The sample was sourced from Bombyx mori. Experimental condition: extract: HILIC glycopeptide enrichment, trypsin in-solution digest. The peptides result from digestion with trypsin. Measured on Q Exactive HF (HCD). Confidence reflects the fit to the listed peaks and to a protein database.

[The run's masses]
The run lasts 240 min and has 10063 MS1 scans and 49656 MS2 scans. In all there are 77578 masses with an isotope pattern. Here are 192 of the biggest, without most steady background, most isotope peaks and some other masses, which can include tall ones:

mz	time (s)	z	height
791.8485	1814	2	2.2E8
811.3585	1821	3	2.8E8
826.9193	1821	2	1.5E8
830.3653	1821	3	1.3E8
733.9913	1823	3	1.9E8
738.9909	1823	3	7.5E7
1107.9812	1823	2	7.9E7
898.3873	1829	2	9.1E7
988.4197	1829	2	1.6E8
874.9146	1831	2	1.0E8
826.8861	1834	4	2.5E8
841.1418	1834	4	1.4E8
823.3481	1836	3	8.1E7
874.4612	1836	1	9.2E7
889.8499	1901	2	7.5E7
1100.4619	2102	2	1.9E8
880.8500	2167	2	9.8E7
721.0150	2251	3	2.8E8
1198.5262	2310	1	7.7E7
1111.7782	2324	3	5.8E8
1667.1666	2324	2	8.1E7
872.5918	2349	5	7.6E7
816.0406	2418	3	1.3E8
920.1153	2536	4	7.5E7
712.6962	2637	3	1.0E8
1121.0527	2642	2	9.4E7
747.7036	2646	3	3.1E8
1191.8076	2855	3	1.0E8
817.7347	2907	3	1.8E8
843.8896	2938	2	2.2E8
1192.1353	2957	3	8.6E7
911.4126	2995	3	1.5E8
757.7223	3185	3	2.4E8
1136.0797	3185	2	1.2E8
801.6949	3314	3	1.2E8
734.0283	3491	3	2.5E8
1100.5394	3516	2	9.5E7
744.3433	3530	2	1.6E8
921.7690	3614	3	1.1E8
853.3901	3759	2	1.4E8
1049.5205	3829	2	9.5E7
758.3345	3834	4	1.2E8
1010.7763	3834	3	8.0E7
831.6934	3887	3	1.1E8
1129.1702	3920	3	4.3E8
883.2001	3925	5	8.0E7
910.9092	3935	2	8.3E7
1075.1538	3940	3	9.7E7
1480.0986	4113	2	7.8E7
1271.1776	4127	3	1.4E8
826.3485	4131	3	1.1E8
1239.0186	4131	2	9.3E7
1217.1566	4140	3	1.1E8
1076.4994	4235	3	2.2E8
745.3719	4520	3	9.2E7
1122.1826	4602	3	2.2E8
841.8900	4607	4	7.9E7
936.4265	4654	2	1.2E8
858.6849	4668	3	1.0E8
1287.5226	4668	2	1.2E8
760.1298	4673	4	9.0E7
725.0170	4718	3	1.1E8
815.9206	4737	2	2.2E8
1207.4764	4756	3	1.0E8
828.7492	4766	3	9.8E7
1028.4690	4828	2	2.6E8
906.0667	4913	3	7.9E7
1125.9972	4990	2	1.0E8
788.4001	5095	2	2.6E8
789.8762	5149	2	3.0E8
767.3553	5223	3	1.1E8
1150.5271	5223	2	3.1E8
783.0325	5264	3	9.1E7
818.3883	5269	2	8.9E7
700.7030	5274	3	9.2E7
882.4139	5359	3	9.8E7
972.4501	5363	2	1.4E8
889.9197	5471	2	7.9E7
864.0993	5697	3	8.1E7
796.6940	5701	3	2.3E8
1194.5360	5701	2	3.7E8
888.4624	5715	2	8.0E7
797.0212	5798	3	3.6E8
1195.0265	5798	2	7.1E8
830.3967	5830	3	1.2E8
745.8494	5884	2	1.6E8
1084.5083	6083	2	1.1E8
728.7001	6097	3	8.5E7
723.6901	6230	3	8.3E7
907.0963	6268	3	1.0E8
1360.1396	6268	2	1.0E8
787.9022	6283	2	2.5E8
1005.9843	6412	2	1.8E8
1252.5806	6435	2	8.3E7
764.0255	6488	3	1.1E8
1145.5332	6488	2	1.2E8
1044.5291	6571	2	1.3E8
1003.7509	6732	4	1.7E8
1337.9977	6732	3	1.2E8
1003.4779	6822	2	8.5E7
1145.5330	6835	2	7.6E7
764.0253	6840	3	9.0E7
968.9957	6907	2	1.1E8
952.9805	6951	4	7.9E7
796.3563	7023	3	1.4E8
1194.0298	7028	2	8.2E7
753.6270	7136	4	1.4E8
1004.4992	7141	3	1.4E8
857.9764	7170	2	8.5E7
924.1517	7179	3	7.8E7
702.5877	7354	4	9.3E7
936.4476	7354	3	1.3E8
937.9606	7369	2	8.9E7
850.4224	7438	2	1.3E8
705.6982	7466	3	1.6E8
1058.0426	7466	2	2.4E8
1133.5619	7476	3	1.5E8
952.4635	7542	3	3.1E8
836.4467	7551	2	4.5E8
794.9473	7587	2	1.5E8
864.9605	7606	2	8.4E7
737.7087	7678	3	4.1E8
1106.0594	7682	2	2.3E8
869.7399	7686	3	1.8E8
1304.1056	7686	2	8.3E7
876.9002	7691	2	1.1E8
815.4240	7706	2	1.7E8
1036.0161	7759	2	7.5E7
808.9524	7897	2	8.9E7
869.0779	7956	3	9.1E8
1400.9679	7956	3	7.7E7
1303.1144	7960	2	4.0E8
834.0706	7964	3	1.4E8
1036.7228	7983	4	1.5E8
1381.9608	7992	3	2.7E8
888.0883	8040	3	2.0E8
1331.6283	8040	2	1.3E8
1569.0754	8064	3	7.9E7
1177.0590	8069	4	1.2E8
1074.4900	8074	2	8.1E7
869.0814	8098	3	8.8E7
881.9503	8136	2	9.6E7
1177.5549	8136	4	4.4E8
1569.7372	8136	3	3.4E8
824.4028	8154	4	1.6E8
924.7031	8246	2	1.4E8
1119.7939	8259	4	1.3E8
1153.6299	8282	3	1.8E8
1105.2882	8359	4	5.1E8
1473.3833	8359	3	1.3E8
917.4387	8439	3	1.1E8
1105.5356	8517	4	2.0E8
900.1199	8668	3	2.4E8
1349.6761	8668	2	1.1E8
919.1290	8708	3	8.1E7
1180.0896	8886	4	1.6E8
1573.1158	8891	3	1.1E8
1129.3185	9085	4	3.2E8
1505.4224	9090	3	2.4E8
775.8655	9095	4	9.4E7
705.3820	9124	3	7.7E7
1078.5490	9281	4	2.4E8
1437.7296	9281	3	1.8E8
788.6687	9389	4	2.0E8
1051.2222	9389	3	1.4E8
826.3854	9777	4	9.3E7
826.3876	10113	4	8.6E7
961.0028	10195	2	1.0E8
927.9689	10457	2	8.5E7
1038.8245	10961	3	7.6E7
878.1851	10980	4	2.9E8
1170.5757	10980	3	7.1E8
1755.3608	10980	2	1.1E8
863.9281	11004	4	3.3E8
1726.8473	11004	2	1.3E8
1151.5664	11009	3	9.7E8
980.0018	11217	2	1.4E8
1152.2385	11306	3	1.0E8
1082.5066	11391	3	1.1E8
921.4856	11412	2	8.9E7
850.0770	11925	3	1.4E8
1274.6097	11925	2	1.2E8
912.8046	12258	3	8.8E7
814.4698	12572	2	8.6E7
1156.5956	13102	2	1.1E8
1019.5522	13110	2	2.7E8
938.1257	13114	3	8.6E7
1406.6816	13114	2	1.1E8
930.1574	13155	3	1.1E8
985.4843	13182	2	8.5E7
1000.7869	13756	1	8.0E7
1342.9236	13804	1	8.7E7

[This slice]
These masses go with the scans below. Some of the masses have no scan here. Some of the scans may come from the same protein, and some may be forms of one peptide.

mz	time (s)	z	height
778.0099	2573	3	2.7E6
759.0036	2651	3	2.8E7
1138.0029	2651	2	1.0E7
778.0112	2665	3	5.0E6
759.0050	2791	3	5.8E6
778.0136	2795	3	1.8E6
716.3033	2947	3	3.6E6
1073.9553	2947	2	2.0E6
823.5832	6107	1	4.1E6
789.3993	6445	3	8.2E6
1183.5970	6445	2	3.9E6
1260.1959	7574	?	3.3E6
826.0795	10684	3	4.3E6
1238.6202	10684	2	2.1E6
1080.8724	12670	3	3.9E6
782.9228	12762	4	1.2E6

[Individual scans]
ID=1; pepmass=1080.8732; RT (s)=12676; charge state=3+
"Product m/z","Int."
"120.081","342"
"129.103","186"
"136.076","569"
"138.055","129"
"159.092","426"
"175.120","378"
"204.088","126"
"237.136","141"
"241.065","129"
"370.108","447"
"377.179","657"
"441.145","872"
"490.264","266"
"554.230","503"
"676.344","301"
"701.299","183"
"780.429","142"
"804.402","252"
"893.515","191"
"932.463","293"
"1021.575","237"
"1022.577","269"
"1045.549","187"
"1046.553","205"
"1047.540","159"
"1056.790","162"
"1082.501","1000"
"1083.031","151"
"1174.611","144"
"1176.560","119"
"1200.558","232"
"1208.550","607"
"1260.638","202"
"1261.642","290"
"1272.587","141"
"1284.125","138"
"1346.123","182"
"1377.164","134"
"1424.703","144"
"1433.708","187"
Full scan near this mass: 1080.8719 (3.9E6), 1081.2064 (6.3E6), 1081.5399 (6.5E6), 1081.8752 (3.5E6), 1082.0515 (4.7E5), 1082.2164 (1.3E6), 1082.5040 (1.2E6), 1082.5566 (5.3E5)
Fragment ions: 377.179 = y3, 136.076 = immonium Y, 159.092 = immonium W, 175.120 = y1, 676.344 = y5, 932.463 = y7, 1261.642 = y10 M+1, 1022.577 = b9 M+1, 490.264 = y4, 804.402 = y6, 1021.575 = b9, 1046.553 = y8 M+1, 1260.638 = y10, 893.515 = b8, 1045.549 = y8, 780.429 = b7, 237.136 = b2
Interpretation: VHLETSLLQWADYSSSYSQLQQWISDR
Posterior probability: 0.90
From: Nesprin-1 (A0A8R2LZE5)

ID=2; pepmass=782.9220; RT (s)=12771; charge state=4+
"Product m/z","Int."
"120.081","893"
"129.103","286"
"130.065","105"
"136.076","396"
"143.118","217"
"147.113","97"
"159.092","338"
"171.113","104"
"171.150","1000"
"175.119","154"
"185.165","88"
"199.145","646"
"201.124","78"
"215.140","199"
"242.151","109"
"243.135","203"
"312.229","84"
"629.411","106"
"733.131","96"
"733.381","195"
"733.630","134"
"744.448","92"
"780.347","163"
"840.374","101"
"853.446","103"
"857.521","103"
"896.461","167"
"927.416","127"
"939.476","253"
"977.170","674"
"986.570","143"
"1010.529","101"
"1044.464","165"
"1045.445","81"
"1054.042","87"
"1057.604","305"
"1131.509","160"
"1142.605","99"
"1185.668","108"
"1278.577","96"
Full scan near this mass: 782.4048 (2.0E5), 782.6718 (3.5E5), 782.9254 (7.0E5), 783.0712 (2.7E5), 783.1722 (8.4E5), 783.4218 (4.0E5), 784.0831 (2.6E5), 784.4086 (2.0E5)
Fragment ions: 171.150 = a2, 120.081 = immonium F, 977.170 = y24+++, 199.145 = b2, 159.092 = immonium W, 1057.604 = y9, 939.476 = y23+++, 243.135 = LE internal, 215.140 = TL internal, 733.381 = y24++++ M+1, 896.461 = y22+++, 175.119 = y1, 986.570 = y8, 733.630 = y24++++ M+2, 242.151 = LQ internal, 1185.668 = y10, 629.411 = y5, 853.446 = y21+++, 857.521 = y7, 733.131 = y24++++, 312.229 = b3
Interpretation: VVLEEFQGHLQTLFDWQAELDKLNVR picked at isotope +1
Posterior probability: 0.85
Other candidates: other [0.15]
From: Nesprin-1 (A0A8R2LZE5)

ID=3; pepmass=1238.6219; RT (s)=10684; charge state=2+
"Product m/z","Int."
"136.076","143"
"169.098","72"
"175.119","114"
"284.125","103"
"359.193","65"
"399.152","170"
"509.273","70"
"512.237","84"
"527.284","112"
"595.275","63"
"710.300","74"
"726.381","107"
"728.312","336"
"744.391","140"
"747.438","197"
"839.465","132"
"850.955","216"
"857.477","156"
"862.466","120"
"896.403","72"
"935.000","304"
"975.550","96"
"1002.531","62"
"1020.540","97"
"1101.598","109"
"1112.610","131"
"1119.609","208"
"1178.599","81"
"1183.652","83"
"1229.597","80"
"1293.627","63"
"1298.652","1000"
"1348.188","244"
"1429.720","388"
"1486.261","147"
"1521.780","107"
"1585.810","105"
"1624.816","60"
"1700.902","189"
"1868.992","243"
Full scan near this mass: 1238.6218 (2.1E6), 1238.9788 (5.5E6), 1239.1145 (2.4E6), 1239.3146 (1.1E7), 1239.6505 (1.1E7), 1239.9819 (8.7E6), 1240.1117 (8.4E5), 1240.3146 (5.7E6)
Fragment ions: 175.119 = y1, 1178.599 = y10, 1229.597 = parent-H2O++, 1293.627 = y11, 1624.816 = y14
Interpretation: ETVEQHQAFIDAGSDFVQWIR
Posterior probability: 0.60
Other candidates: other [0.40]
From: Nesprin-1 (A0A8R2LZE5), if the peptide is right
Likely also present: GSITSVQAIYVPADDLTDPAPATTFAHLDATTVLSR (3+, m/z 1238.98): 359.193 = b4, 744.391 = b8, 747.438 = y7, 857.477 = b9, 862.466 = y8, 975.550 = y9, 1020.540 = b10, 1112.610 = y10, 1119.609 = b11, 1700.902 = y16, 1868.992 = y18

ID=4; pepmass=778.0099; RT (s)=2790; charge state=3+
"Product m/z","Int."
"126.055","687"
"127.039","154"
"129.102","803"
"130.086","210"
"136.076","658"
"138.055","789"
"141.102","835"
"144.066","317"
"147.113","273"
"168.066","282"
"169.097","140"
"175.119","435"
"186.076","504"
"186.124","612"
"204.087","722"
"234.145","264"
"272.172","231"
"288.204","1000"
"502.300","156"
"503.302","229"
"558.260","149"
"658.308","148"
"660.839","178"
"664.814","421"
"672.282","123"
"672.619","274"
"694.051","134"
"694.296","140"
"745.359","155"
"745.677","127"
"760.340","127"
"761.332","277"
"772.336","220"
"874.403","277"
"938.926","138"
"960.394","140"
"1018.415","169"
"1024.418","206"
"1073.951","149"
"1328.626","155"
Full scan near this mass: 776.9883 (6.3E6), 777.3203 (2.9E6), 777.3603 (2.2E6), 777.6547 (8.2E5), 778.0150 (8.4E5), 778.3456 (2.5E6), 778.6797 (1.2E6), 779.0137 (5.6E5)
Fragment ions: 129.102 = y1-H2O, 136.076 = immonium Y, 186.124 = b1, 147.113 = y1, 234.145 = y2, 772.336 = parent-NH3+++, 130.086 = y1-NH3, 1024.418 = y16++, 1018.415 = y8, 1073.951 = y17++
Interpretation: (+57.02)-KVETNYEQHQNYDDNYSK
Posterior probability: 0.35
Other candidates: other [0.65]
From: Nesprin-1 (A0A8R2LZE5), if the peptide is right

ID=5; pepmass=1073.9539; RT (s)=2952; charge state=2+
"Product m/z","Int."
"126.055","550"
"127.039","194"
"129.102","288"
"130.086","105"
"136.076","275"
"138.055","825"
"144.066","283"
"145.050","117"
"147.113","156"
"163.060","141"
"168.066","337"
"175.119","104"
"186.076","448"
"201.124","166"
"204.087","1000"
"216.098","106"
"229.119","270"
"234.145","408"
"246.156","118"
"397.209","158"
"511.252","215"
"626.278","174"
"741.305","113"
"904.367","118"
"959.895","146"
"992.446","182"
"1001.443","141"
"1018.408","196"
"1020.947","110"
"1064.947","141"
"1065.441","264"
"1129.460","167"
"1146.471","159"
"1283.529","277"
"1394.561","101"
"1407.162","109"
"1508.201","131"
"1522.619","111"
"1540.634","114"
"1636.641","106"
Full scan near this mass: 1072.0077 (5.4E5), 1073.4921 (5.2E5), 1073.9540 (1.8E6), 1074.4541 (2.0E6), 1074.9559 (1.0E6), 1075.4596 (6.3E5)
Fragment ions: 234.145 = y2, 129.102 = y1-H2O, 1283.529 = y10, 136.076 = immonium Y, 229.119 = b2, 1065.441 = parent-NH3++, 511.252 = y4, 1018.408 = y8, 626.278 = y5, 201.124 = a2, 1146.471 = y9, 397.209 = y3, 147.113 = y1, 959.895 = y15++, 1064.947 = parent-H2O++, 904.367 = y7, 1540.634 = y12, 741.305 = y6, 1522.619 = y12-H2O, 216.098 = TN internal, 1636.641 = b13, 130.086 = y1-NH3, 1394.561 = y11-NH3
Interpretation: VETNYEQHQNYDDNYSK
Posterior probability: 0.99
From: Nesprin-1 (A0A8R2LZE5)

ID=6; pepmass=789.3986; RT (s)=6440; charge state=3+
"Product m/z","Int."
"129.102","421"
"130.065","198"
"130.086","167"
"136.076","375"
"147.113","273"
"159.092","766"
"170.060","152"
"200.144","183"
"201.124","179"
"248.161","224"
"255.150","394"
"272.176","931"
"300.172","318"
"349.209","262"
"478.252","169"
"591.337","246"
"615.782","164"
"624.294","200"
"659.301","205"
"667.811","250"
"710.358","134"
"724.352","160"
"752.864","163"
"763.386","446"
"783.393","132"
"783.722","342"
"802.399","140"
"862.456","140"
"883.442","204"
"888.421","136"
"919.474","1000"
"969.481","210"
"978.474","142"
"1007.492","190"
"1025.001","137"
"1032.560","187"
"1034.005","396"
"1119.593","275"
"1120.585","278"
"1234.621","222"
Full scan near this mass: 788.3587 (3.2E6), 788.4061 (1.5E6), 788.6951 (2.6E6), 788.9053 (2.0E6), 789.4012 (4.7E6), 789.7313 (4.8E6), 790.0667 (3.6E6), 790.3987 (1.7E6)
Fragment ions: 919.474 = y9, 272.176 = a2, 159.092 = immonium W, 763.386 = y7, 129.102 = y1-H2O, 1034.005 = y20++, 783.722 = parent-NH3+++, 300.172 = b2, 1119.593 = y11, 147.113 = y1, 349.209 = y3, 667.811 = b12++, 591.337 = y5, 248.161 = y2, 1234.621 = y12, 969.481 = y19++, 883.442 = y17++, 624.294 = b11++, 1032.560 = y10, 201.124 = TV internal, 478.252 = y4, 130.086 = y1-NH3, 752.864 = b14++, 724.352 = b13++, 862.456 = y8, 802.399 = b15++, 1025.001 = y20-H2O++, 888.421 = b17++, 783.393 = parent-H2O+++
Interpretation: WLETAHGTVHDSIGVGDIETTK
Posterior probability: 0.99
From: Nesprin-1 (A0A8R2LZE5)

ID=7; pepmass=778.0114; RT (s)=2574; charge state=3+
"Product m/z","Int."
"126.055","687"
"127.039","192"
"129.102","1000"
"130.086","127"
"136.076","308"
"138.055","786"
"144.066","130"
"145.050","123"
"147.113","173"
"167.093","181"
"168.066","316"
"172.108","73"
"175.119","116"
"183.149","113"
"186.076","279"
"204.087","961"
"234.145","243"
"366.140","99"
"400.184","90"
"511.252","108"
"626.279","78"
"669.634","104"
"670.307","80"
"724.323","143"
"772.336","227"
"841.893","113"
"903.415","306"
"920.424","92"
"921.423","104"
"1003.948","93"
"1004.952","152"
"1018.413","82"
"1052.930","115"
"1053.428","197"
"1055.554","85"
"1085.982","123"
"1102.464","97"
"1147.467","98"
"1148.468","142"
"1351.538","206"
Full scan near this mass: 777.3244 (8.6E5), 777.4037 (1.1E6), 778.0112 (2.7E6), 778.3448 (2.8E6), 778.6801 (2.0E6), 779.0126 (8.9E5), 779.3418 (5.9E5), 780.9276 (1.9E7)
Fragment ions: 129.102 = y1-H2O, 136.076 = immonium Y, 234.145 = y2, 772.336 = parent-NH3+++, 1053.428 = y16++ M+1, 147.113 = y1, 130.086 = y1-NH3, 1052.930 = y16++, 511.252 = y4, 1102.464 = y17++, 1018.413 = y8, 626.279 = y5
Interpretation: KVETNYEQH(+57.02)QNYDDNYSK
Posterior probability: 0.10
Other candidates: KVE(+57.02)TNYEQHQNYDDNYSK [0.10]; KVETNYE(+57.02)QHQNYDDNYSK [0.10]; other [0.70]
Localization is not certain.
From: Nesprin-1 (A0A8R2LZE5), if the peptide is right

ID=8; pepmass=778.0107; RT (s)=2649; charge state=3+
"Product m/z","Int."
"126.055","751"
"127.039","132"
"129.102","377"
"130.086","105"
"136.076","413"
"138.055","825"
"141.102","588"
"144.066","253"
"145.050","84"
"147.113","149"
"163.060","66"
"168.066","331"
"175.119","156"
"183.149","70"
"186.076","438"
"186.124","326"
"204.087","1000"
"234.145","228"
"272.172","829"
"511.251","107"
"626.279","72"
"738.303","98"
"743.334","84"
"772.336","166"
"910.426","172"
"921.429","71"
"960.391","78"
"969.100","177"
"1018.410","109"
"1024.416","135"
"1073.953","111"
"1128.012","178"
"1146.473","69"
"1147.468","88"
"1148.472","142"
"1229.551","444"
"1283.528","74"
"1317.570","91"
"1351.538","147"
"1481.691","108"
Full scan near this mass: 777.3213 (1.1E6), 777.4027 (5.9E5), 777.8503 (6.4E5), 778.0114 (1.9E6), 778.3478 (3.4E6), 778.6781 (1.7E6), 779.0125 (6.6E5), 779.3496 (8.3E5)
Compared with scan 5, the neutral mass is about 185.12 Da heavier. Shared peaks include scan 5's y1, y2, y4, y5, y8, y9 and y10.
Fragment ions: 136.076 = immonium Y, 129.102 = y1-H2O, 186.124 = b1, 234.145 = y2, 772.336 = parent-NH3+++, 147.113 = y1, 1024.416 = y16++, 1073.953 = y17++, 1018.410 = y8, 511.251 = y4, 130.086 = y1-NH3, 1147.468 = y9 M+1, 1283.528 = y10, 626.279 = y5, 921.429 = b7, 1146.473 = y9
Interpretation: (+57.02)-KVETNYEQHQNYDDNYSK
Posterior probability: 0.85
Other candidates: other [0.15]
From: Nesprin-1 (A0A8R2LZE5)

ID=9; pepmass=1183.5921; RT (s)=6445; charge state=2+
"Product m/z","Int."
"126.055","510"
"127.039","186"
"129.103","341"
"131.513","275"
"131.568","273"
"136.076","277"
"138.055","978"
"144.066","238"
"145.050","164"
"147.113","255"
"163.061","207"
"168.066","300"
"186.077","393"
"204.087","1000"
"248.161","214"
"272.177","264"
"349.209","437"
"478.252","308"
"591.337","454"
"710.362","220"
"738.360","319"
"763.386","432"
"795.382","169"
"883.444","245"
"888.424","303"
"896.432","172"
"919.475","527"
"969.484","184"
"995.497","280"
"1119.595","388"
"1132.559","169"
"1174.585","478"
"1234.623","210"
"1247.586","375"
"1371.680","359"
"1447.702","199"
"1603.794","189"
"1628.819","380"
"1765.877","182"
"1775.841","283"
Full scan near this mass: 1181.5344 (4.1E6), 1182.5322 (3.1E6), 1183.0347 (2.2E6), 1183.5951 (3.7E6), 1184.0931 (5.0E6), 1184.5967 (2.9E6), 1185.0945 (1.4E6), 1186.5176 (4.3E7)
The same neutral mass as scan 6, in a different charge state and at about the same time. Shared peaks include scan 6's y4, y5, y7, y9, y11, y12, y17++ and y19++.
Fragment ions: 919.475 = y9, 1174.585 = parent-H2O++, 591.337 = y5, 349.209 = y3, 763.386 = y7, 1119.595 = y11, 1628.819 = y16, 1247.586 = b11, 1371.680 = y13, 129.103 = y1-H2O, 738.360 = b6, 478.252 = y4, 888.424 = b17++, 1775.841 = b17, 995.497 = b9, 272.177 = a2, 147.113 = y1, 883.444 = y17++, 710.362 = a6, 248.161 = y2, 1234.623 = y12, 1447.702 = b13, 1603.794 = b15, 969.484 = y19++, 1765.877 = y17, 896.432 = b8, 1132.559 = b10, 795.382 = b7
Interpretation: WLETAHGTVHDSIGVGDIETTK
Posterior probability: 0.99
From: Nesprin-1 (A0A8R2LZE5)

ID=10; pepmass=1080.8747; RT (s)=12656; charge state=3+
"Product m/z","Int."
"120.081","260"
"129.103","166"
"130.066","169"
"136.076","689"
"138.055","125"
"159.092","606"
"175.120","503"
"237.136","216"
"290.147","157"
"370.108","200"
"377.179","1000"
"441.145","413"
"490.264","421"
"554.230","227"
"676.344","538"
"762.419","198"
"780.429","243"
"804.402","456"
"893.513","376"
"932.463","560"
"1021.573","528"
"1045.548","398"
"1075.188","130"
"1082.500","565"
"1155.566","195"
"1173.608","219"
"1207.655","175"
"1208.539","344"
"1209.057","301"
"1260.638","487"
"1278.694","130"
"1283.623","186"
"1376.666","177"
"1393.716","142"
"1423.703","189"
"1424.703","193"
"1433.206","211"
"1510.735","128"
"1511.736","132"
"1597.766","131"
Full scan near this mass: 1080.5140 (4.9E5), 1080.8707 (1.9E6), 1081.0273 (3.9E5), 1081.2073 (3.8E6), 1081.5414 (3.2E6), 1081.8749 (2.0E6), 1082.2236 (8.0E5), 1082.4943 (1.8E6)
The same precursor as scan 1 and at about the same time. Recurring here: that scan's y1, y3, y4, y5, y6, y7, y8 and y10.
Fragment ions: 377.179 = y3, 136.076 = immonium Y, 159.092 = immonium W, 932.463 = y7, 676.344 = y5, 1021.573 = b9, 175.120 = y1, 1260.638 = y10, 804.402 = y6, 490.264 = y4, 1045.548 = y8, 893.513 = b8, 780.429 = b7, 1173.608 = y9, 237.136 = b2, 762.419 = b7-H2O, 1424.703 = y11 M+1, 1423.703 = y11, 1207.655 = b10, 290.147 = y2, 1393.716 = b12, 1511.736 = y12 M+1, 1597.766 = y13, 1075.188 = parent-NH3+++, 1278.694 = b11, 1510.735 = y12
Interpretation: VHLETSLLQWADYSSSYSQLQQWISDR
Posterior probability: 0.99
From: Nesprin-1 (A0A8R2LZE5)

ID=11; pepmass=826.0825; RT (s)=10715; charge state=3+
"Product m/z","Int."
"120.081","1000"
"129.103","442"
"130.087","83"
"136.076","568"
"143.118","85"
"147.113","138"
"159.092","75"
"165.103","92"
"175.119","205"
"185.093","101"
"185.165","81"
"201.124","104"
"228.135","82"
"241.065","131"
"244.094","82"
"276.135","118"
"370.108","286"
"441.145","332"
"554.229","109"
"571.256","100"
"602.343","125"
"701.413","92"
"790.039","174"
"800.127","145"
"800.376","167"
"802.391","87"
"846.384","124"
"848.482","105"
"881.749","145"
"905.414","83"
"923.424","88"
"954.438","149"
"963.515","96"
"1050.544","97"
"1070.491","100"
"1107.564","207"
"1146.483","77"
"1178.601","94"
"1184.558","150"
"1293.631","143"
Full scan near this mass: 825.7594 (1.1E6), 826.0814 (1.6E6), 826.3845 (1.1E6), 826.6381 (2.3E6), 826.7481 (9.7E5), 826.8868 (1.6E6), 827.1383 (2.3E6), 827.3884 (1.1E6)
Fragment ions: 120.081 = immonium F, 1107.564 = y9, 175.119 = y1, 1293.631 = y11, 602.343 = y4, 848.482 = y6, 1070.491 = b9, 1050.544 = y8, 963.515 = y7, 1178.601 = y10, 701.413 = y5, 923.424 = b8, 905.414 = b8-H2O, 244.094 = DAG internal, 159.092 = immonium W
Interpretation: ETVEQHQAFIDAGSDFVQWIR
Posterior probability: 0.99
From: Nesprin-1 (A0A8R2LZE5)

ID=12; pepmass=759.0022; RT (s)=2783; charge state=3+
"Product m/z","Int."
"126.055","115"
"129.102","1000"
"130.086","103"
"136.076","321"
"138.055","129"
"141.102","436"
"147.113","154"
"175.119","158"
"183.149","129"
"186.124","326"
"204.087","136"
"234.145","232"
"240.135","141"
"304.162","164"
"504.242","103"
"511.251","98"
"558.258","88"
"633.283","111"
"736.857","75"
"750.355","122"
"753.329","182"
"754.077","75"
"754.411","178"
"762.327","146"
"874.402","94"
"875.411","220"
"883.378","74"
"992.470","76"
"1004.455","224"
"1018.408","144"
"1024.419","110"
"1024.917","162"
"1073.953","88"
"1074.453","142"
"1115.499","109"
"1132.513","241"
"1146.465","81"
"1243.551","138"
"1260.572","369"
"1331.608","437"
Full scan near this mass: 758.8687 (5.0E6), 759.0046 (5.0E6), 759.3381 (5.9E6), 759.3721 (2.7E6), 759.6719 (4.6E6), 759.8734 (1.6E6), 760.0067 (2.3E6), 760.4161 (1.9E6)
Compared with scan 8, this peptide measures about 57.03 Da lighter. Recurring here: that scan's y1, y2, y4, y8, y9, y16++ and y17++.
Fragment ions: 129.102 = y1-H2O, 136.076 = immonium Y, 234.145 = y2, 753.329 = parent-NH3+++, 1024.917 = y16++ M+1, 147.113 = y1, 1018.408 = y8, 1074.453 = y17++ M+1, 1024.419 = y16++, 130.086 = y1-NH3, 511.251 = y4, 1073.953 = y17++, 1146.465 = y9, 992.470 = b8
Interpretation: KVETNYEQHQNYDDNYSK
Posterior probability: 0.90
From: Nesprin-1 (A0A8R2LZE5)

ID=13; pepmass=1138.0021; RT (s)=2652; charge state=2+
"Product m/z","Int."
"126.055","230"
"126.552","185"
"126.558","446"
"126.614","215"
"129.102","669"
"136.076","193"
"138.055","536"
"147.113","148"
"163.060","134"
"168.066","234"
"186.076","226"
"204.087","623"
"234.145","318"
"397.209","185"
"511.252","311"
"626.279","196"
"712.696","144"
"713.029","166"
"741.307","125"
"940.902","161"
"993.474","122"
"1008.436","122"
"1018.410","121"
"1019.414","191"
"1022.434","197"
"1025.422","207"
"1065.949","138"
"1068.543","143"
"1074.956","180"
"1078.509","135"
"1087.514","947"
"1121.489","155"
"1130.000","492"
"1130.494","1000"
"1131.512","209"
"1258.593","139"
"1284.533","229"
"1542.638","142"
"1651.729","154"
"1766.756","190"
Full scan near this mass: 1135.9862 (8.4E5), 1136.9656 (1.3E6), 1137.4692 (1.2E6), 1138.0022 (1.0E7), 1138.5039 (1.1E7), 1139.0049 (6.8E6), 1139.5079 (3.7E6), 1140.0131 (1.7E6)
Same neutral mass as scan 12, at another charge, but 2 min earlier. Shared peaks include scan 12's y1, y2, y4 and y8.
Fragment ions: 129.102 = y1-H2O, 234.145 = y2, 511.252 = y4, 626.279 = y5, 136.076 = immonium Y, 397.209 = y3, 147.113 = y1, 741.307 = y6, 1018.410 = y8
Interpretation: KVETNYEQHQNYDDNYSK
Posterior probability: 0.90
From: Nesprin-1 (A0A8R2LZE5)

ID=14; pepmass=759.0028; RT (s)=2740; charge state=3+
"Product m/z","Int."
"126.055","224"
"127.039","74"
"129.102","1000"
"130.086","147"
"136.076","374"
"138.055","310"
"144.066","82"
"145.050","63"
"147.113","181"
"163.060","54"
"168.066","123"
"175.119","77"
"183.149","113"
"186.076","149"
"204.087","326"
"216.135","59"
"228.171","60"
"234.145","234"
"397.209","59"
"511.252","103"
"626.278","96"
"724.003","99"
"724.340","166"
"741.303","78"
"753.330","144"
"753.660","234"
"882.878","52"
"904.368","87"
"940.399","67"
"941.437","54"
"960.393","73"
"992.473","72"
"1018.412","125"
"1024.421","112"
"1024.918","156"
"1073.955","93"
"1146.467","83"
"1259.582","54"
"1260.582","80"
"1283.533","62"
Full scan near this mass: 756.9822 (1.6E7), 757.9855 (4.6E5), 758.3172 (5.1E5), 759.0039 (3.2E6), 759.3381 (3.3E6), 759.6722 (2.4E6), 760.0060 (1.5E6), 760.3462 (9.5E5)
Same precursor as scan 12. The peaks in common include that scan's b8, y1, y2, y4, y8, y9, y16++ and y17++.
Fragment ions: 129.102 = y1-H2O, 136.076 = immonium Y, 234.145 = y2, 753.660 = parent-NH3+++ M+1, 147.113 = y1, 1024.918 = y16++ M+1, 130.086 = y1-NH3, 753.330 = parent-NH3+++, 1018.412 = y8, 1024.421 = y16++, 511.252 = y4, 626.278 = y5, 1073.955 = y17++, 904.368 = y7, 1146.467 = y9, 741.303 = y6, 992.473 = b8, 1283.533 = y10, 228.171 = b2, 216.135 = y2-H2O, 397.209 = y3, 882.878 = b14++
Interpretation: KVETNYEQHQNYDDNYSK
Posterior probability: 0.99
From: Nesprin-1 (A0A8R2LZE5)

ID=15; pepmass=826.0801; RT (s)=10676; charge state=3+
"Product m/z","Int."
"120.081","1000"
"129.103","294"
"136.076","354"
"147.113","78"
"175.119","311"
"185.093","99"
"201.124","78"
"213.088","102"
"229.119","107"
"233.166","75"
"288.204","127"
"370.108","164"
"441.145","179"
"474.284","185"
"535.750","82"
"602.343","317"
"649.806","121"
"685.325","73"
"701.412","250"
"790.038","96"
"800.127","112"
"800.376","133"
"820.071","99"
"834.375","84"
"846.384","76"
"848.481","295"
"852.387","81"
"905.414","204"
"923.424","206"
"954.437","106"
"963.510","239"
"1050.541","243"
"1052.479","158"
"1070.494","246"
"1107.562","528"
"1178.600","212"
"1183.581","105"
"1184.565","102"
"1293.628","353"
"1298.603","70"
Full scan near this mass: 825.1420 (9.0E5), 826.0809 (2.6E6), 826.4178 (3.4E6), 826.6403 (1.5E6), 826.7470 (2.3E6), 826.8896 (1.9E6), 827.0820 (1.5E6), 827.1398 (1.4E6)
The same precursor as scan 11. The peaks in common include that scan's y4, y5, y6, y7, y8, y9, y10 and y11.
Fragment ions: 120.081 = immonium F, 1107.562 = y9, 1293.628 = y11, 602.343 = y4, 175.119 = y1, 848.481 = y6, 701.412 = y5, 1070.494 = b9, 1050.541 = y8, 963.510 = y7, 1178.600 = y10, 923.424 = b8, 905.414 = b8-H2O, 474.284 = y3, 1052.479 = b9-H2O, 288.204 = y2, 649.806 = b11++, 229.119 = VE internal, 1183.581 = b10, 213.088 = b2-H2O, 820.071 = parent-H2O+++, 834.375 = b7-H2O, 535.750 = b9++, 852.387 = b7, 201.124 = TV internal, 685.325 = b12++, 1298.603 = b11
Interpretation: ETVEQHQAFIDAGSDFVQWIR
Posterior probability: 0.99
From: Nesprin-1 (A0A8R2LZE5)

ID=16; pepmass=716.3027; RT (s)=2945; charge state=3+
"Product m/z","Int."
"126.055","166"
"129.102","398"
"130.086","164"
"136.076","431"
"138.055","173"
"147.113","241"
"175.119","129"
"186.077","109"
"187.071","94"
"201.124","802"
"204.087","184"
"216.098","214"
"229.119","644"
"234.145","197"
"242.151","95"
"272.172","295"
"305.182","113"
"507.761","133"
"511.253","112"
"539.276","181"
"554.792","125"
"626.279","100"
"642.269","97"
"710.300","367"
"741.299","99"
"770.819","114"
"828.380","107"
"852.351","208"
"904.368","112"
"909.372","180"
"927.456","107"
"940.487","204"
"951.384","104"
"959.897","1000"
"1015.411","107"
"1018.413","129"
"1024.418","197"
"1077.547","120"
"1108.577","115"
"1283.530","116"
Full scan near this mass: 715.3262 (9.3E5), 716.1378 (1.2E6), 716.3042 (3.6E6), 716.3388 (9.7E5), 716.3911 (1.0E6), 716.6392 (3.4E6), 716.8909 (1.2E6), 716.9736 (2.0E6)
The same neutral mass as scan 5, at another charge and at about the same time. Shared peaks include scan 5's y2, y4, y5, y6, y7, y8, y10 and y15++.
Fragment ions: 959.897 = y15++, 201.124 = a2, 229.119 = b2, 136.076 = immonium Y, 129.102 = y1-H2O, 710.300 = parent-H2O+++, 147.113 = y1, 216.098 = TN internal, 852.351 = y13++, 234.145 = y2, 1024.418 = y16++, 909.372 = y14++, 130.086 = y1-NH3, 1018.413 = y8, 1283.530 = y10, 770.819 = y12++, 511.253 = y4, 904.368 = y7, 1015.411 = y16-H2O++, 951.384 = y15-NH3++, 626.279 = y5, 741.299 = y6, 642.269 = y10++
Interpretation: VETNYEQHQNYDDNYSK
Posterior probability: 0.99
From: Nesprin-1 (A0A8R2LZE5)

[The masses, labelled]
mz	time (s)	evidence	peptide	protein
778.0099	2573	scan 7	KVETNYEQH(+57.02)QNYDDNYSK (only a guess)	Nesprin-1 (A0A8R2LZE5), if the peptide is right
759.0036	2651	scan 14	KVETNYEQHQNYDDNYSK	Nesprin-1 (A0A8R2LZE5)
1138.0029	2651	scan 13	KVETNYEQHQNYDDNYSK	Nesprin-1 (A0A8R2LZE5)
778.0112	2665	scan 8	(+57.02)-KVETNYEQHQNYDDNYSK	Nesprin-1 (A0A8R2LZE5)
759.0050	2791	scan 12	KVETNYEQHQNYDDNYSK	Nesprin-1 (A0A8R2LZE5)
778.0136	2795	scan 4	(+57.02)-KVETNYEQHQNYDDNYSK (only a guess)	Nesprin-1 (A0A8R2LZE5), if the peptide is right
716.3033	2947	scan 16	VETNYEQHQNYDDNYSK	Nesprin-1 (A0A8R2LZE5)
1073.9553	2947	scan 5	VETNYEQHQNYDDNYSK	Nesprin-1 (A0A8R2LZE5)
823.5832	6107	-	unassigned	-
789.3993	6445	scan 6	WLETAHGTVHDSIGVGDIETTK	Nesprin-1 (A0A8R2LZE5)
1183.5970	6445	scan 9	WLETAHGTVHDSIGVGDIETTK	Nesprin-1 (A0A8R2LZE5)
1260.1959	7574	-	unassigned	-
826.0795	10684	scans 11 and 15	ETVEQHQAFIDAGSDFVQWIR	Nesprin-1 (A0A8R2LZE5)
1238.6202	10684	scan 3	ETVEQHQAFIDAGSDFVQWIR (uncertain)	Nesprin-1 (A0A8R2LZE5), if the peptide is right
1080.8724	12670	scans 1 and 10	VHLETSLLQWADYSSSYSQLQQWISDR	Nesprin-1 (A0A8R2LZE5)
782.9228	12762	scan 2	VVLEEFQGHLQTLFDWQAELDKLNVR picked at isotope +1	Nesprin-1 (A0A8R2LZE5)

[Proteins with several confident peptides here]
- Scans 1, 2, 5, 6, 8, 9, 10, 11, 12, 13, 14, 15 and 16: 6 peptides of Nesprin-1 (A0A8R2LZE5). These scans cover residues 4923-4940, 5033-5059, 5153-5173, 5303-5328 and 5808-5829 of its 16960 residues. Scans 3, 4 and 7 may belong here too.